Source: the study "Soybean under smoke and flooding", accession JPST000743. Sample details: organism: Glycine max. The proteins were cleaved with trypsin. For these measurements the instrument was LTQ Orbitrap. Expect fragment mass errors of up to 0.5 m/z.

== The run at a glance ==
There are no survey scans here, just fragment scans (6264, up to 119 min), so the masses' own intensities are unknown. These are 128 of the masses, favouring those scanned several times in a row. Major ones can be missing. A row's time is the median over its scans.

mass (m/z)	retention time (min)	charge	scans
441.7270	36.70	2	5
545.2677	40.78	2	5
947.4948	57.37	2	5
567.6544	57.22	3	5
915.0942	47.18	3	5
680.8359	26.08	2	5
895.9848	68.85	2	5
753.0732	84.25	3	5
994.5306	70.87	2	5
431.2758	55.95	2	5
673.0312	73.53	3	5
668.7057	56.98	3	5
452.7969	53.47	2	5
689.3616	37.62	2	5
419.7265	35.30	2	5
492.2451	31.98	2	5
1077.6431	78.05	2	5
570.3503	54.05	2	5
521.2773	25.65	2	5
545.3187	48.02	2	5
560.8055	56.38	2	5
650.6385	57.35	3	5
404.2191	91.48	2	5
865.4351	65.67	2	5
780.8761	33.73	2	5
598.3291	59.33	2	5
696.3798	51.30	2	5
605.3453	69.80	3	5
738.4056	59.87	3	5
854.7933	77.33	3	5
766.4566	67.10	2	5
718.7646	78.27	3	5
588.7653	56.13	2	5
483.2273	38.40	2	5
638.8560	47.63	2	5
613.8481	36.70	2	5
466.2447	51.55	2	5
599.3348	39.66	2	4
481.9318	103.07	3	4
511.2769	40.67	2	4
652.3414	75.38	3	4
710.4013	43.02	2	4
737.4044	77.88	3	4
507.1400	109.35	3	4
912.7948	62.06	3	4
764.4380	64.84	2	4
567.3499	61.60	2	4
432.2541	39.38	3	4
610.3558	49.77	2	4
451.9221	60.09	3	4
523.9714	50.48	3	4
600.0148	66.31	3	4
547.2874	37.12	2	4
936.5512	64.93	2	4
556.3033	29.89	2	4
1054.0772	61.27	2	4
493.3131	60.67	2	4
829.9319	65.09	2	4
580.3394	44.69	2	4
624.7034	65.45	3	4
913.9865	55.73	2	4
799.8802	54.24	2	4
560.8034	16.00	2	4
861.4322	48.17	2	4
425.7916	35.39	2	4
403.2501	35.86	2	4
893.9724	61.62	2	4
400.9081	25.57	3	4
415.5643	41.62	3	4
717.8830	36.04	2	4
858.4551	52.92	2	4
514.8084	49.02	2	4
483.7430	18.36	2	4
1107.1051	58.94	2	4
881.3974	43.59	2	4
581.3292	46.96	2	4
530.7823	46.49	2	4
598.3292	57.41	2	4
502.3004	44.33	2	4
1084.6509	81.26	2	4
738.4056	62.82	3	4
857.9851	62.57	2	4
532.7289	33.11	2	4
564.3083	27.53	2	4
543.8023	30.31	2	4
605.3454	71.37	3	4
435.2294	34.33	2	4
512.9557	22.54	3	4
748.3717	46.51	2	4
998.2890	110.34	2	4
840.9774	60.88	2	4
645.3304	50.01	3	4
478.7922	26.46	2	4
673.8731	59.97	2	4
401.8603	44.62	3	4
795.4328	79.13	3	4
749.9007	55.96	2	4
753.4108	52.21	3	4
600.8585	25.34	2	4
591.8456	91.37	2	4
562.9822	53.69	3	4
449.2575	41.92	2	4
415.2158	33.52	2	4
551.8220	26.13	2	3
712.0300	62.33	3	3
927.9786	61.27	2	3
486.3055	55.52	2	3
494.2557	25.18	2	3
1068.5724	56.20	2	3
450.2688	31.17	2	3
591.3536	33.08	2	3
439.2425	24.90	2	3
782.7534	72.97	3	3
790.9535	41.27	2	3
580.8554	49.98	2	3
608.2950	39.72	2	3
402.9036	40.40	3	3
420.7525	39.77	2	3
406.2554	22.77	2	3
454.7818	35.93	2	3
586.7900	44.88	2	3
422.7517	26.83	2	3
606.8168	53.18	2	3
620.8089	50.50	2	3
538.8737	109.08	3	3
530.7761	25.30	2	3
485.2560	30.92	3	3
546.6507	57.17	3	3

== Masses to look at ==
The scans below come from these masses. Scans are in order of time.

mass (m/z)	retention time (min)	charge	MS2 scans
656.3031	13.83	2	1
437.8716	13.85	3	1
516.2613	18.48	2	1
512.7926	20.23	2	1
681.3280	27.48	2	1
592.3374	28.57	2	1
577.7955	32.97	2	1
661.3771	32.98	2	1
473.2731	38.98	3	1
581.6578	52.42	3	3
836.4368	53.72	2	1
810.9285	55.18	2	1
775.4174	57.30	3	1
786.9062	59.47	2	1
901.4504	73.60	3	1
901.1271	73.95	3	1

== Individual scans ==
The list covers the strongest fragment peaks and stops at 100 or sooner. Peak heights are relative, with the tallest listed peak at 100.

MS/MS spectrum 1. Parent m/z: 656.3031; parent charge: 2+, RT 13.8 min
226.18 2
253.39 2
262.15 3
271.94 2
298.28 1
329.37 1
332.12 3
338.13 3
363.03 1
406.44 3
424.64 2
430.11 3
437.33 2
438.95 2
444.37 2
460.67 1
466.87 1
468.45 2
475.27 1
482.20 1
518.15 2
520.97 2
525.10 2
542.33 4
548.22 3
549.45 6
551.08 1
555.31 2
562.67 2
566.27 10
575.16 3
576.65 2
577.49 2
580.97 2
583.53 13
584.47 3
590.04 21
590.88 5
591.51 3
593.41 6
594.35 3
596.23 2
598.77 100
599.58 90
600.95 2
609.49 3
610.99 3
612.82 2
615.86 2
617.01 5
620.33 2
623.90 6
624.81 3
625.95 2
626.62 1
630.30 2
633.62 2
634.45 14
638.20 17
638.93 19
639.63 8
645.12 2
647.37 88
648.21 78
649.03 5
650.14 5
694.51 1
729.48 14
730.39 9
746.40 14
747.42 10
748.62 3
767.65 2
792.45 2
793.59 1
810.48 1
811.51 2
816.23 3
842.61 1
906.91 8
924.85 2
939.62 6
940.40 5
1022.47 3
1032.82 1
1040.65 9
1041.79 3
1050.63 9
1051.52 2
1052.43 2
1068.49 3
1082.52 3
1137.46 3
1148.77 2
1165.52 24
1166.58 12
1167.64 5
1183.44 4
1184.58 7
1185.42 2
Assignment: DRTPLYC[Carbamidomethyl]GSDK (99%)
Peak annotations: {"406.44": "y4", "566.27": "y5", "729.48": "y6", "939.62": "y8", "1040.65": "y9", "598.77": "y10++", "583.53": "b5", "746.40": "b6", "1050.63": "b9", "1165.52": "b10", "549.45": "y5-NH3", "590.04": "y10-H2O++", "647.37": "p-H2O++", "584.47": "b5 isotope", "1041.79": "y9 isotope", "1051.52": "b9 isotope", "1166.58": "b10 isotope"}

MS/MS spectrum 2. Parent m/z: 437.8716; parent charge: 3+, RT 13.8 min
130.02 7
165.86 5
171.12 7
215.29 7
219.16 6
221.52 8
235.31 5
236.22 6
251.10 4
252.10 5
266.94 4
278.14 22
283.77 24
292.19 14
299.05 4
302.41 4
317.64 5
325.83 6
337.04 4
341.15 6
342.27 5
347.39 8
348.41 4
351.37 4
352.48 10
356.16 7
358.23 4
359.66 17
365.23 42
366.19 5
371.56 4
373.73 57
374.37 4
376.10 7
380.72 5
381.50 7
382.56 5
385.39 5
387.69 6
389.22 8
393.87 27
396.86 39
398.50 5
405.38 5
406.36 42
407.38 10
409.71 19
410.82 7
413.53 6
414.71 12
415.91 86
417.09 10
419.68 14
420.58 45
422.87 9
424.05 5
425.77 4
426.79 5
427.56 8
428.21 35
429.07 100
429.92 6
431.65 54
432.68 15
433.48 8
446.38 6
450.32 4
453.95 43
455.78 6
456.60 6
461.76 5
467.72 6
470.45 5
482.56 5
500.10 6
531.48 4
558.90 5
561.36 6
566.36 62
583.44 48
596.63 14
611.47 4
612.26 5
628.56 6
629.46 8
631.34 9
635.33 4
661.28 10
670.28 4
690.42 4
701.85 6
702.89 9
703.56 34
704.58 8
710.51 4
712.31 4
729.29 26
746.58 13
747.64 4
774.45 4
The same neutral mass as scan 1, in a different charge state and at about the same time. Shared peaks include scan 1's b6, y4, y5 and y6.
Assignment: DRTPLYC[Carbamidomethyl]GSDK (90%)
Peak annotations: {"406.36": "y4", "566.36": "y5", "729.29": "y6", "365.23": "y6++", "292.19": "b5++", "746.58": "b6", "373.73": "b6++", "453.95": "b7++", "583.44": "b5 or b10++", "407.38": "y4 isotope", "747.64": "b6 isotope"}

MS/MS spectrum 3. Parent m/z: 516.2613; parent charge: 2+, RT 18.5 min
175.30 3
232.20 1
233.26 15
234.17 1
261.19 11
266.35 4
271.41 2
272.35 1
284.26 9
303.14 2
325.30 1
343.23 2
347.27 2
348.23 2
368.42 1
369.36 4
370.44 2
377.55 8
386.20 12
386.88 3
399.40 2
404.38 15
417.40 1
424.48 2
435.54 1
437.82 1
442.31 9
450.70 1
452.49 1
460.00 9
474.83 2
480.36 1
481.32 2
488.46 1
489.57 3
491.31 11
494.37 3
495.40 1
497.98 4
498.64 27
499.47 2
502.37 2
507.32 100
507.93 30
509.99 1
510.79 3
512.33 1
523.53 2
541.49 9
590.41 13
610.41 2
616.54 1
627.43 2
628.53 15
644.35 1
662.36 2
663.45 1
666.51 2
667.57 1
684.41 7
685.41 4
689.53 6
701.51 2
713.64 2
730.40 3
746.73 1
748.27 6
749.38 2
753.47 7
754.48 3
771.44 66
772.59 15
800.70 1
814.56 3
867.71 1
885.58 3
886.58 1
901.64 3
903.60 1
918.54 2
Assignment: LFSGDIDHK (99%)
Peak annotations: {"284.26": "y2", "399.40": "y3", "684.41": "y6", "771.44": "y7", "386.20": "y7++", "460.00": "y8++", "261.19": "b2", "348.23": "b3", "748.27": "b7", "885.58": "b8", "494.37": "y4-H2O", "610.41": "y5-NH3", "753.47": "y7-H2O", "730.40": "b7-H2O", "233.26": "a2", "507.32": "p-H2O++", "495.40": "y4-H2O isotope", "685.41": "y6 isotope", "749.38": "b7 isotope", "772.59": "y7 isotope", "886.58": "b8 isotope"}

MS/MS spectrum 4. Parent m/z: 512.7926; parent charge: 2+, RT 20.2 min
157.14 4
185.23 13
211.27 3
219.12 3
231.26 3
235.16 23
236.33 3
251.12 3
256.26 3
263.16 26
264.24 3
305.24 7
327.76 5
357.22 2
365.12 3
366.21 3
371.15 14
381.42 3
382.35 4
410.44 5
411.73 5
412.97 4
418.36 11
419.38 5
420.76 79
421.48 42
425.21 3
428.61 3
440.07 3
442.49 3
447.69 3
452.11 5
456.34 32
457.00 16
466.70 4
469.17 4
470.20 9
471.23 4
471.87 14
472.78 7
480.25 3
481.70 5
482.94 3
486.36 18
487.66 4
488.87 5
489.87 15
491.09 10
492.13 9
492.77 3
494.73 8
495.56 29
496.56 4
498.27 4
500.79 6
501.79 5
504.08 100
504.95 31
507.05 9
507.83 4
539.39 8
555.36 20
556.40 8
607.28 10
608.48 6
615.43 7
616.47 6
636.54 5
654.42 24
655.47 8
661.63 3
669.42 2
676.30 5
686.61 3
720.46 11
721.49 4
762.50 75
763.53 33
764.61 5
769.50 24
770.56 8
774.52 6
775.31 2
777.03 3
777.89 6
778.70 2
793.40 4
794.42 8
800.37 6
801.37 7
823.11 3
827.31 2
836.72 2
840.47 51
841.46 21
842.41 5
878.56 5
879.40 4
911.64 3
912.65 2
Assignment: LAADVHLGTK (99%)
Peak annotations: {"305.24": "y3", "418.36": "y4", "555.36": "y5", "654.42": "y6", "769.50": "y7", "840.47": "y8", "420.76": "y8++", "456.34": "y9++", "185.23": "b2", "256.26": "b3", "371.15": "b4", "470.20": "b5", "607.28": "b6", "720.46": "b7", "878.56": "b9", "157.14": "a2", "504.08": "p-H2O++", "471.23": "b5 isotope", "556.40": "y5 isotope", "655.47": "y6 isotope", "721.49": "b7 isotope", "770.56": "y7 isotope", "841.46": "y8 isotope"}

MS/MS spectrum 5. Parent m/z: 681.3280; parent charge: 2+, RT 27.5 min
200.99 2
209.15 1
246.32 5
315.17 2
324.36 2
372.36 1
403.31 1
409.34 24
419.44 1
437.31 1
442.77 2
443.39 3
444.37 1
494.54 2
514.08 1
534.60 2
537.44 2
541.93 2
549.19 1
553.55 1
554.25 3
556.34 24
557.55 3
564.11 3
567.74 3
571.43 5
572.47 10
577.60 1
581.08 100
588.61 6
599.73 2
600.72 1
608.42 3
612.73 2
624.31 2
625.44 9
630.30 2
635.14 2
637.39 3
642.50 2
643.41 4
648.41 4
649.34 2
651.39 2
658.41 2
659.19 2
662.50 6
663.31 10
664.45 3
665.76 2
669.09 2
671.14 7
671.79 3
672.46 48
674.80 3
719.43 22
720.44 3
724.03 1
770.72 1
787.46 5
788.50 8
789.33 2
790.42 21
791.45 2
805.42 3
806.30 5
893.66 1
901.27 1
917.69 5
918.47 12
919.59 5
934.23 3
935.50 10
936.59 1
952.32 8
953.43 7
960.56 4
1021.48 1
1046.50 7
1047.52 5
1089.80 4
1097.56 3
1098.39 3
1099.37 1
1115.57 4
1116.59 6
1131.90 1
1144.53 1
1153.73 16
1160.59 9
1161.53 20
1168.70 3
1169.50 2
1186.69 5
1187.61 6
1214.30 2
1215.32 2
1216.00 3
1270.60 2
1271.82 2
Assignment: TVNQ[Deamidated]QAYFYAR (60%) / TVNQQ[Deamidated]AYFYAR (30%) / TVN[Deamidated]QQAYFYAR (5%)
The doubt is over which residue is modified.
Peak annotations (top candidate): {"246.32": "y2", "409.34": "y3", "556.34": "y4", "719.43": "y5", "790.42": "y6", "918.47": "y7", "1161.53": "y9", "581.08": "y9++", "572.47": "b5", "643.41": "b6", "806.30": "b7", "1116.59": "b9", "1187.61": "b10", "554.25": "b5-H2O", "625.44": "b6-H2O", "788.50": "b7-H2O", "935.50": "b8-H2O", "672.46": "p-H2O++", "720.44": "y5 isotope", "791.45": "y6 isotope", "919.59": "y7 isotope", "936.59": "b8-H2O isotope"}

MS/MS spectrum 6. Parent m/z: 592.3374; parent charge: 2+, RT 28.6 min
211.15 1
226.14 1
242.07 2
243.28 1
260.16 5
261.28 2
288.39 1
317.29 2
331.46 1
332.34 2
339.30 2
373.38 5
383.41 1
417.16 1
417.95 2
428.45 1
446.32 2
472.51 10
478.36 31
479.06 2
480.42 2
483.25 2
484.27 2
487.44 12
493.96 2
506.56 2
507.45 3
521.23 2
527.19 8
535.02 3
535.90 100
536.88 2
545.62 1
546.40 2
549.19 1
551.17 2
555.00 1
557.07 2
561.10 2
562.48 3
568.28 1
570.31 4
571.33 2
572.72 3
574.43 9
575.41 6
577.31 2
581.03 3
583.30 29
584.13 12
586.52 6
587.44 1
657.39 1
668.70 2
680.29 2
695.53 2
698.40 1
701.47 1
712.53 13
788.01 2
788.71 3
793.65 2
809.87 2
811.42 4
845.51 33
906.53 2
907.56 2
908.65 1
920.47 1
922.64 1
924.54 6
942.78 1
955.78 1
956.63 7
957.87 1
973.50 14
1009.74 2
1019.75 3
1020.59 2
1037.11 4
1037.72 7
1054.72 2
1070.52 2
Assignment: LPQGSNDVLLK (99%)
Peak annotations: {"260.16": "y2", "373.38": "y3", "472.51": "y4", "788.71": "y7", "845.51": "y8", "973.50": "y9", "487.44": "y9++", "1070.52": "y10", "535.90": "y10++", "712.53": "b7", "811.42": "b8", "924.54": "b9", "1037.72": "b10", "570.31": "y5-NH3", "956.63": "y9-NH3", "478.36": "y9-H2O++", "527.19": "y10-H2O++", "906.53": "b9-H2O", "1019.75": "b10-H2O", "583.30": "p-H2O++", "571.33": "y5-NH3 isotope"}

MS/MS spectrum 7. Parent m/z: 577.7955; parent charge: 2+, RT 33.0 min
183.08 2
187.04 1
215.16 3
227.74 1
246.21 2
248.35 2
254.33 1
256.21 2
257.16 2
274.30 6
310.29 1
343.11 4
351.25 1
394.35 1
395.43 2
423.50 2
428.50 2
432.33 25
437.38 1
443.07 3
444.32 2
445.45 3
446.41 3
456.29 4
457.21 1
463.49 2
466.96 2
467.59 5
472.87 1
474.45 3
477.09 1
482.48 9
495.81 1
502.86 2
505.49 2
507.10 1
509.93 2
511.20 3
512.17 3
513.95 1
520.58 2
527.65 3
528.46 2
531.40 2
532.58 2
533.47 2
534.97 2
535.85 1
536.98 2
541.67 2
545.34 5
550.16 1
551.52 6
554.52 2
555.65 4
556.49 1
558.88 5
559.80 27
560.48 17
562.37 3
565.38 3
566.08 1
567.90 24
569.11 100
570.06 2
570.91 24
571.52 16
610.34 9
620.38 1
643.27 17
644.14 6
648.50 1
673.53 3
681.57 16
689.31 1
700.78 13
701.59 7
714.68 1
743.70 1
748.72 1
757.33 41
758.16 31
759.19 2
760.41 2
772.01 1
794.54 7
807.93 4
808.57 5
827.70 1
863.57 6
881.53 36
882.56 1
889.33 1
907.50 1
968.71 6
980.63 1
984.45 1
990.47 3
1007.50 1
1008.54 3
Assignment: WSSLAQSFTK (99%)
Peak annotations: {"248.35": "y2", "395.43": "y3", "482.48": "y4", "610.34": "y5", "681.57": "y6", "794.54": "y7", "881.53": "y8", "968.71": "y9", "274.30": "b2", "474.45": "b4", "545.34": "b5", "673.53": "b6", "1008.54": "b9", "863.57": "y8-H2O", "432.33": "y8-H2O++", "456.29": "b4-H2O", "990.47": "b9-H2O", "569.11": "p-H2O++", "457.21": "b4-H2O isotope", "882.56": "y8 isotope"}

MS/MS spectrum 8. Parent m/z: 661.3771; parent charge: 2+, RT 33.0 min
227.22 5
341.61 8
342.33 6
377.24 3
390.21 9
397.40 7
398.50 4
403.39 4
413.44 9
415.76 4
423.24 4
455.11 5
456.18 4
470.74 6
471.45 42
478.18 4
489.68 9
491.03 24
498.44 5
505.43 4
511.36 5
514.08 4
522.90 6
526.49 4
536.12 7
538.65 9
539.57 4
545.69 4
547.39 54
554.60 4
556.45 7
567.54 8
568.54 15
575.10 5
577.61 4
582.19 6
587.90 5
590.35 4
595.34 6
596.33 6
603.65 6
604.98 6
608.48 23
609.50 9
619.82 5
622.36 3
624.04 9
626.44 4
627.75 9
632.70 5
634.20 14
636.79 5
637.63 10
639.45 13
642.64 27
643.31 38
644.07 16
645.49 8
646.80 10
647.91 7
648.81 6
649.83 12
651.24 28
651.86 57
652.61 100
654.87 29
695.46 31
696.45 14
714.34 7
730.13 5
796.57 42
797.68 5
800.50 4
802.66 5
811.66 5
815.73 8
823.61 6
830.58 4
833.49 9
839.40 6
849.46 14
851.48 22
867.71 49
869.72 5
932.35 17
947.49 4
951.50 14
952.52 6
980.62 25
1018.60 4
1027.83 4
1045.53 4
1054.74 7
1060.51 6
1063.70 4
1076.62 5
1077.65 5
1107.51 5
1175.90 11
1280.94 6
Assignment: LDILATSHPNLK (99%)
Peak annotations: {"471.45": "y4", "608.48": "y5", "695.46": "y6", "796.57": "y7", "867.71": "y8", "980.62": "y9", "491.03": "y9++", "547.39": "y10++", "604.98": "y11++", "342.33": "b3", "526.49": "b5", "851.48": "b8", "1175.90": "b11", "538.65": "y10-H2O++", "833.49": "b8-H2O", "498.44": "a5", "823.61": "a8", "652.61": "p-H2O++", "696.45": "y6 isotope", "797.68": "y7 isotope"}

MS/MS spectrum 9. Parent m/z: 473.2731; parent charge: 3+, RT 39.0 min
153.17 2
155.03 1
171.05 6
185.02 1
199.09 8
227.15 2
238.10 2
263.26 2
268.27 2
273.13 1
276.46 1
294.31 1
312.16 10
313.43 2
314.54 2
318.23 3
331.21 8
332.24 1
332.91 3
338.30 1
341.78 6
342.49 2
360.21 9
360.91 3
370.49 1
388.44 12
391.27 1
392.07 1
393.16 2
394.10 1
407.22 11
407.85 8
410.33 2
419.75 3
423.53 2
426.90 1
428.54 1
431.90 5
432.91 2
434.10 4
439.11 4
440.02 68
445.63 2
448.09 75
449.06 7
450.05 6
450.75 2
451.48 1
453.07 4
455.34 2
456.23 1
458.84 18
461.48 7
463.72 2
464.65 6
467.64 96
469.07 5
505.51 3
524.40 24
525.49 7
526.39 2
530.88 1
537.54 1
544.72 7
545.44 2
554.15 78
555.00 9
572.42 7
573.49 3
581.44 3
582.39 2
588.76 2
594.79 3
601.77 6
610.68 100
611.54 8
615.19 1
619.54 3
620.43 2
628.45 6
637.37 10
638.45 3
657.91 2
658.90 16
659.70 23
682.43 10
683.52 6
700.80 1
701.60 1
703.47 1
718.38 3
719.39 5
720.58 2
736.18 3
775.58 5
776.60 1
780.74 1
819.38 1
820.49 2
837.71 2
Assignment: TPLPDLVTIHSPK (99%)
Peak annotations: {"331.21": "y3", "581.44": "y5", "682.43": "y6", "341.78": "y6++", "448.09": "y8++", "554.15": "y10++", "610.68": "y11++", "407.22": "y11+++", "658.90": "y12++", "440.02": "y12+++", "199.09": "b2", "312.16": "b3", "524.40": "b5", "637.37": "b6", "227.15": "y2-NH3", "718.38": "b7-H2O", "360.21": "b7-H2O++ or b7-NH3++", "467.64": "p-H2O+++", "525.49": "b5 isotope", "638.45": "b6 isotope", "683.52": "y6 isotope"}

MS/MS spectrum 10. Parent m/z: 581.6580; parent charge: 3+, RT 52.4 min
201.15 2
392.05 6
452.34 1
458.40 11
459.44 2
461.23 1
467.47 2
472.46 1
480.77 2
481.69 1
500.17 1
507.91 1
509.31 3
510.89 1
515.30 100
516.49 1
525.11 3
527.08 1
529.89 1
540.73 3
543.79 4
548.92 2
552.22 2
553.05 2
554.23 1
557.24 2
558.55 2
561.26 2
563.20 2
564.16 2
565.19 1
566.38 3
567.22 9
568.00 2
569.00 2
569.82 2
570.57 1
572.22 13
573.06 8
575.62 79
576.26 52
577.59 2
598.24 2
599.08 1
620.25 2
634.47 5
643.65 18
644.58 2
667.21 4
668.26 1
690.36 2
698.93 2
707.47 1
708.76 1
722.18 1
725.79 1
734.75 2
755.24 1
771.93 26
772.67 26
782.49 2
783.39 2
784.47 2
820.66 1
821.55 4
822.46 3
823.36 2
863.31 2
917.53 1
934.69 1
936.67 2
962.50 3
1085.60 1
Assignment: VTPLHFQHPLDPLTK (99%)
Peak annotations: {"458.40": "y4", "525.11": "y9++", "771.93": "y13++", "515.30": "y13+++", "548.92": "y14+++", "201.15": "b2", "480.77": "b8++", "643.65": "b11++", "634.47": "b11-H2O++", "575.62": "p-H2O+++", "459.44": "y4 isotope"}

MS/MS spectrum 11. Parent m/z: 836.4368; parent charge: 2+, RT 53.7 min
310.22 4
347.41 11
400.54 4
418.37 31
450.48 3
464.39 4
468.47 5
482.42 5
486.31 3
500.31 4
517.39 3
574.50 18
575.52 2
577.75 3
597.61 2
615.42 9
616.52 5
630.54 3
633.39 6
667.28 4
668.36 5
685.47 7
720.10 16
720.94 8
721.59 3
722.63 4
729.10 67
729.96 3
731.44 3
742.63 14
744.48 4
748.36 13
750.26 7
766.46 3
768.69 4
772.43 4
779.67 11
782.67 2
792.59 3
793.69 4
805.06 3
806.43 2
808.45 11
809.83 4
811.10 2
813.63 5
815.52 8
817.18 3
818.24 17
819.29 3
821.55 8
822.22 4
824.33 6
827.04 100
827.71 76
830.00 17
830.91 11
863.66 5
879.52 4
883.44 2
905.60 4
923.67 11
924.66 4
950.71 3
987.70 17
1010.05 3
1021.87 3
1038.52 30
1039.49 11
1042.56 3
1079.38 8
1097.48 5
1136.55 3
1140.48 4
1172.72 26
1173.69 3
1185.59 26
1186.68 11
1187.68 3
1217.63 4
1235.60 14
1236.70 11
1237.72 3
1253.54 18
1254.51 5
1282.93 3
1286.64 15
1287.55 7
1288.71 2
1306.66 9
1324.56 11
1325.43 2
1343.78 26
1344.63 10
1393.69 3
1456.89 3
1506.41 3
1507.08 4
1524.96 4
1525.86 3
Assignment: ITLGTFDDSFGVASLK isolated at M+1 (99%)
Peak annotations: {"347.41": "y3", "418.37": "y4", "517.39": "y5", "574.50": "y6", "721.59": "y7", "808.45": "y8", "923.67": "y9", "1038.52": "y10", "1185.59": "y11", "1286.64": "y12", "1343.78": "y13", "1456.89": "y14", "729.10": "y14++", "779.67": "y15++", "486.31": "b5", "633.39": "b6", "748.36": "b7", "1097.48": "b10", "1253.54": "b12", "1324.56": "b13", "1524.96": "b15", "500.31": "y5-NH3", "905.60": "y9-H2O", "720.10": "y14-H2O++", "310.22": "b3-H2O", "615.42": "b6-H2O", "1136.55": "b11-H2O", "1235.60": "b12-H2O", "1306.66": "b13-H2O", "1393.69": "b14-H2O", "827.04": "p-H2O++", "575.52": "y6 isotope", "616.52": "b6-H2O isotope", "924.66": "y9 isotope", "1039.49": "y10 isotope", "1186.68": "y11 isotope", "1236.70": "b12-H2O isotope", "1254.51": "b12 isotope", "1287.55": "y12 isotope", "1325.43": "b13 isotope", "1344.63": "y13 isotope", "1525.86": "b15 isotope"}

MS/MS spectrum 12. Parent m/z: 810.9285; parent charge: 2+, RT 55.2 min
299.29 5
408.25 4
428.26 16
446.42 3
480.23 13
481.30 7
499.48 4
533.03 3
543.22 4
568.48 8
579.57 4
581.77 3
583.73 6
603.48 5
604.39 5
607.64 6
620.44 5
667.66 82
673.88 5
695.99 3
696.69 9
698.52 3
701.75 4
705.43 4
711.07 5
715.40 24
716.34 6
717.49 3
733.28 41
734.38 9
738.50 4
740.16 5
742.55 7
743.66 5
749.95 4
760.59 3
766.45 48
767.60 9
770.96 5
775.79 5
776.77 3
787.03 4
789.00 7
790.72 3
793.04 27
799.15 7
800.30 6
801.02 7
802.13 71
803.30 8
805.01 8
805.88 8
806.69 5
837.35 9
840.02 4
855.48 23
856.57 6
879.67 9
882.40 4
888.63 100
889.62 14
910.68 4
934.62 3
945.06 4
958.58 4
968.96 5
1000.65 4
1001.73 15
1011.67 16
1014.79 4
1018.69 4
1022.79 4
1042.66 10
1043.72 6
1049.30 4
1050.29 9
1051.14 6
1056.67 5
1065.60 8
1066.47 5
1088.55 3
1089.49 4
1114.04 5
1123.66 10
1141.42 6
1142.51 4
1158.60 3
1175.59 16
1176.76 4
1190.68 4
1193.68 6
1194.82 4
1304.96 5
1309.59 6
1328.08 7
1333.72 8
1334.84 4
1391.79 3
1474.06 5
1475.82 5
Assignment: NDSESSIPLVVSVFK (99%)
Peak annotations: {"480.23": "y4", "888.63": "y8", "1001.73": "y9", "1088.55": "y10", "1175.59": "y11", "1391.79": "y13", "696.69": "y13++", "620.44": "b6", "733.28": "b7", "1042.66": "b10", "428.26": "b4-H2O", "715.40": "b7-H2O", "1123.66": "b11-H2O", "802.13": "p-H2O++", "734.38": "b7 isotope", "889.62": "y8 isotope", "1043.72": "b10 isotope", "1176.76": "y11 isotope"}

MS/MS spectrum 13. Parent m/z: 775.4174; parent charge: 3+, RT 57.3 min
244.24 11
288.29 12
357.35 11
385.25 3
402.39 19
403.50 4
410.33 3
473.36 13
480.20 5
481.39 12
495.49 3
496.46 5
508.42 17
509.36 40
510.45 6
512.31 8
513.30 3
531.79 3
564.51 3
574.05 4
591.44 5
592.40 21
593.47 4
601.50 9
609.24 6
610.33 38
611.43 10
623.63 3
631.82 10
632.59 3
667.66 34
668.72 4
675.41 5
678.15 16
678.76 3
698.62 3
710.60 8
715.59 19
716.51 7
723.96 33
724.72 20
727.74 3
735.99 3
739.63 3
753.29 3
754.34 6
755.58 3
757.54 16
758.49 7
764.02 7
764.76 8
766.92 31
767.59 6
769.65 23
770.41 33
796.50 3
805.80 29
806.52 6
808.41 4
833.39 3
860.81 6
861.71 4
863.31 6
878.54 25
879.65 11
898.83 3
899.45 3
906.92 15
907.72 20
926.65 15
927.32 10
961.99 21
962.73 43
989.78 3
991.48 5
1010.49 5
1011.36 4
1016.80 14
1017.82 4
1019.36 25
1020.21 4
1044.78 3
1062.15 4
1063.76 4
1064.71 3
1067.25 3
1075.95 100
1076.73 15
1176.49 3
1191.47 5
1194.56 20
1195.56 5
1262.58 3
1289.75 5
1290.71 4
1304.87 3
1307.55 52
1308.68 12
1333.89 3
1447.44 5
Assignment: LGNNLPTPQEVVALYNQANIR (99%)
Peak annotations: {"288.29": "y2", "402.39": "y3", "473.36": "y4", "601.50": "y5", "715.59": "y6", "878.54": "y7", "906.92": "y16++", "512.31": "b5", "710.60": "b7", "631.82": "b12++", "1333.89": "b13", "667.66": "b13++", "723.96": "b14++", "805.80": "b15++", "926.65": "b17++", "961.99": "b18++", "1019.36": "b19++", "1075.95": "b20++", "591.44": "b6-H2O", "592.40": "b6-NH3", "769.65": "p-H2O+++", "403.50": "y3 isotope", "513.30": "b5 isotope", "593.47": "b6-NH3 isotope", "716.51": "y6 isotope", "879.65": "y7 isotope"}

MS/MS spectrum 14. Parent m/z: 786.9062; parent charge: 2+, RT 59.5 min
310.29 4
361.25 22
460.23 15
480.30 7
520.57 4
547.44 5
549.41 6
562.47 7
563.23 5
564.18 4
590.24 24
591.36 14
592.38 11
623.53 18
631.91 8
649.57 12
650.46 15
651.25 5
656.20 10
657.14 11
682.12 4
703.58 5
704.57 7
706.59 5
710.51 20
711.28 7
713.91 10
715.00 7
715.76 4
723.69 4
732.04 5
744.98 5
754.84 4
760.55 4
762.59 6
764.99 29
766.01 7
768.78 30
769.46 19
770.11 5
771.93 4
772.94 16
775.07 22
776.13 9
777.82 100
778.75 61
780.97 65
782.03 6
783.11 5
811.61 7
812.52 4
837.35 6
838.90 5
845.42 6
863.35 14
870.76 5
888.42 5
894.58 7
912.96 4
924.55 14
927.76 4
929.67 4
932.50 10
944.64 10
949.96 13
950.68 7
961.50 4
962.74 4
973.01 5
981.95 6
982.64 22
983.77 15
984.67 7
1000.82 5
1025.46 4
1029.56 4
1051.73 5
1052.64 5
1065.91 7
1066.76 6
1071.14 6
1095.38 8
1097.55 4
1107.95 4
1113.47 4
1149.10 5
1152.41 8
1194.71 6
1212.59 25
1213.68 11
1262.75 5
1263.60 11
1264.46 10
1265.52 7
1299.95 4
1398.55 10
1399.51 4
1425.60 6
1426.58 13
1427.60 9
Assignment: ATTFEVLTSYVWR (99%)
Peak annotations: {"361.25": "y2", "460.23": "y3", "623.53": "y4", "710.51": "y5", "924.55": "y7", "1152.41": "y9", "650.46": "y10++", "649.57": "b6", "762.59": "b7", "863.35": "b8", "950.68": "b9", "1113.47": "b10", "1212.59": "b11", "1398.55": "b12", "845.42": "b8-H2O", "932.50": "b9-H2O", "1194.71": "b11-H2O", "777.82": "p-H2O++", "1213.68": "b11 isotope", "1399.51": "b12 isotope"}

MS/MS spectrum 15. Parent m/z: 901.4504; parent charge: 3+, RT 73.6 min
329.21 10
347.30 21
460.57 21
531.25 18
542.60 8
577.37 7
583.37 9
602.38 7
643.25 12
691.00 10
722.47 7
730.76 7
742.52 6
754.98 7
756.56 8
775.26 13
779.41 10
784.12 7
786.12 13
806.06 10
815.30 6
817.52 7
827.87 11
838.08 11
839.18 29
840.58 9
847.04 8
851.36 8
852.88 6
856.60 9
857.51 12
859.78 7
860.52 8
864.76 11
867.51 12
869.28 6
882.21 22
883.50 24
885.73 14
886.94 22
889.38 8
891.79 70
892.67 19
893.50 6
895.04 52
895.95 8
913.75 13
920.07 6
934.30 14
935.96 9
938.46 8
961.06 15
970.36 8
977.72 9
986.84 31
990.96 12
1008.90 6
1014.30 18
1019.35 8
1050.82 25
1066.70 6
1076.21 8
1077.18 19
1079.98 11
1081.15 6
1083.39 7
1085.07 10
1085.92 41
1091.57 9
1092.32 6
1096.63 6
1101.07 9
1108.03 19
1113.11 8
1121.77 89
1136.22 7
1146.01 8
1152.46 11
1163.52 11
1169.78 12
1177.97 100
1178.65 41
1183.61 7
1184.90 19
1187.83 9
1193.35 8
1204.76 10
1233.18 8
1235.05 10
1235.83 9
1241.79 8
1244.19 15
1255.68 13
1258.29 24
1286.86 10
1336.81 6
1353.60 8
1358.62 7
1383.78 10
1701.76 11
Assignment: SVFPSGFLFGIGSAAYQ[Deamidated]IEGAAAIDGR (60%) / SVFPSGFLFGIGSAAYQIEGAAAIDGR isolated at M+1 (30%)
A deamidated peptide is hard to tell from a heavier isotope of the unmodified one.
Peak annotations (top candidate): {"347.30": "y3", "460.57": "y4", "531.25": "y5", "602.38": "y6", "990.96": "y20++", "722.47": "b7", "986.84": "b19++", "1121.77": "b23++", "1178.65": "b24++", "329.21": "y3-H2O", "817.52": "b8-H2O", "913.75": "b18-H2O++", "1113.11": "b23-H2O++", "1169.78": "b24-H2O++", "1255.68": "b26-H2O++"}

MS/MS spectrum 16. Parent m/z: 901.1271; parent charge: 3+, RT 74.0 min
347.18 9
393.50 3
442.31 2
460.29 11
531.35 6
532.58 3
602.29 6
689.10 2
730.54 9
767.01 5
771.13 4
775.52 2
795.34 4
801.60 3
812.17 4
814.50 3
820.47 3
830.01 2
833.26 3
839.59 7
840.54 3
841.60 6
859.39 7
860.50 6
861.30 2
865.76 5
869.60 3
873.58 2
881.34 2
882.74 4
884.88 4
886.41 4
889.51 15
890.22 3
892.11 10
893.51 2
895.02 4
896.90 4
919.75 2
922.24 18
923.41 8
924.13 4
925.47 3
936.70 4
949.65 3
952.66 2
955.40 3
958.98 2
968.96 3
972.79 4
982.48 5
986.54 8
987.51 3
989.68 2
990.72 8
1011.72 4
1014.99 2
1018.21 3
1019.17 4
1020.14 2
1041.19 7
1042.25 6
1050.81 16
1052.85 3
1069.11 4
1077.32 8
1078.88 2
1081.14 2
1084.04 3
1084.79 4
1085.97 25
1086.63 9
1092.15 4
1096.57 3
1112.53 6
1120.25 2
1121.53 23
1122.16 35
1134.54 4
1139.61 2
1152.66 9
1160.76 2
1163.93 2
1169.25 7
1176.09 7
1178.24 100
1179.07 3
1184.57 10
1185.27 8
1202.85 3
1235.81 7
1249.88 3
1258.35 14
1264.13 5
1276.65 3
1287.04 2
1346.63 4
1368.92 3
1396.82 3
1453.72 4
Assignment: SVFPSGFLFGIGSAAYQIEGAAAIDGR (99%)
Peak annotations: {"347.18": "y3", "460.29": "y4", "531.35": "y5", "602.29": "y6", "730.54": "y8", "859.39": "y9", "775.52": "y16++", "990.72": "y20++", "1184.57": "y24++", "1258.35": "y25++", "982.48": "b9", "1152.66": "b11", "922.24": "b18++", "1050.81": "b21++", "1085.97": "b22++", "1121.53": "b23++", "1178.24": "b24++", "442.31": "y4-H2O"}

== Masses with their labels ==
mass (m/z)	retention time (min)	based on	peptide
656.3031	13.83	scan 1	DRTPLYC[Carbamidomethyl]GSDK
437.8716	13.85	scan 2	DRTPLYC[Carbamidomethyl]GSDK
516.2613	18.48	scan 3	LFSGDIDHK
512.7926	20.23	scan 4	LAADVHLGTK
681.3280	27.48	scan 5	TVNQ[Deamidated]QAYFYAR (site uncertain)
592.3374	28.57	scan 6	LPQGSNDVLLK
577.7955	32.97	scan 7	WSSLAQSFTK
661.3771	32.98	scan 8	LDILATSHPNLK
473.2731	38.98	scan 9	TPLPDLVTIHSPK
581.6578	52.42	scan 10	VTPLHFQHPLDPLTK
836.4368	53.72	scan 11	ITLGTFDDSFGVASLK isolated at M+1
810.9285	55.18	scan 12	NDSESSIPLVVSVFK
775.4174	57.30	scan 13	LGNNLPTPQEVVALYNQANIR
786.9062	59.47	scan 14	ATTFEVLTSYVWR
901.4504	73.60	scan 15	SVFPSGFLFGIGSAAYQ[Deamidated]IEGAAAIDGR (uncertain)
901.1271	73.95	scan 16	SVFPSGFLFGIGSAAYQIEGAAAIDGR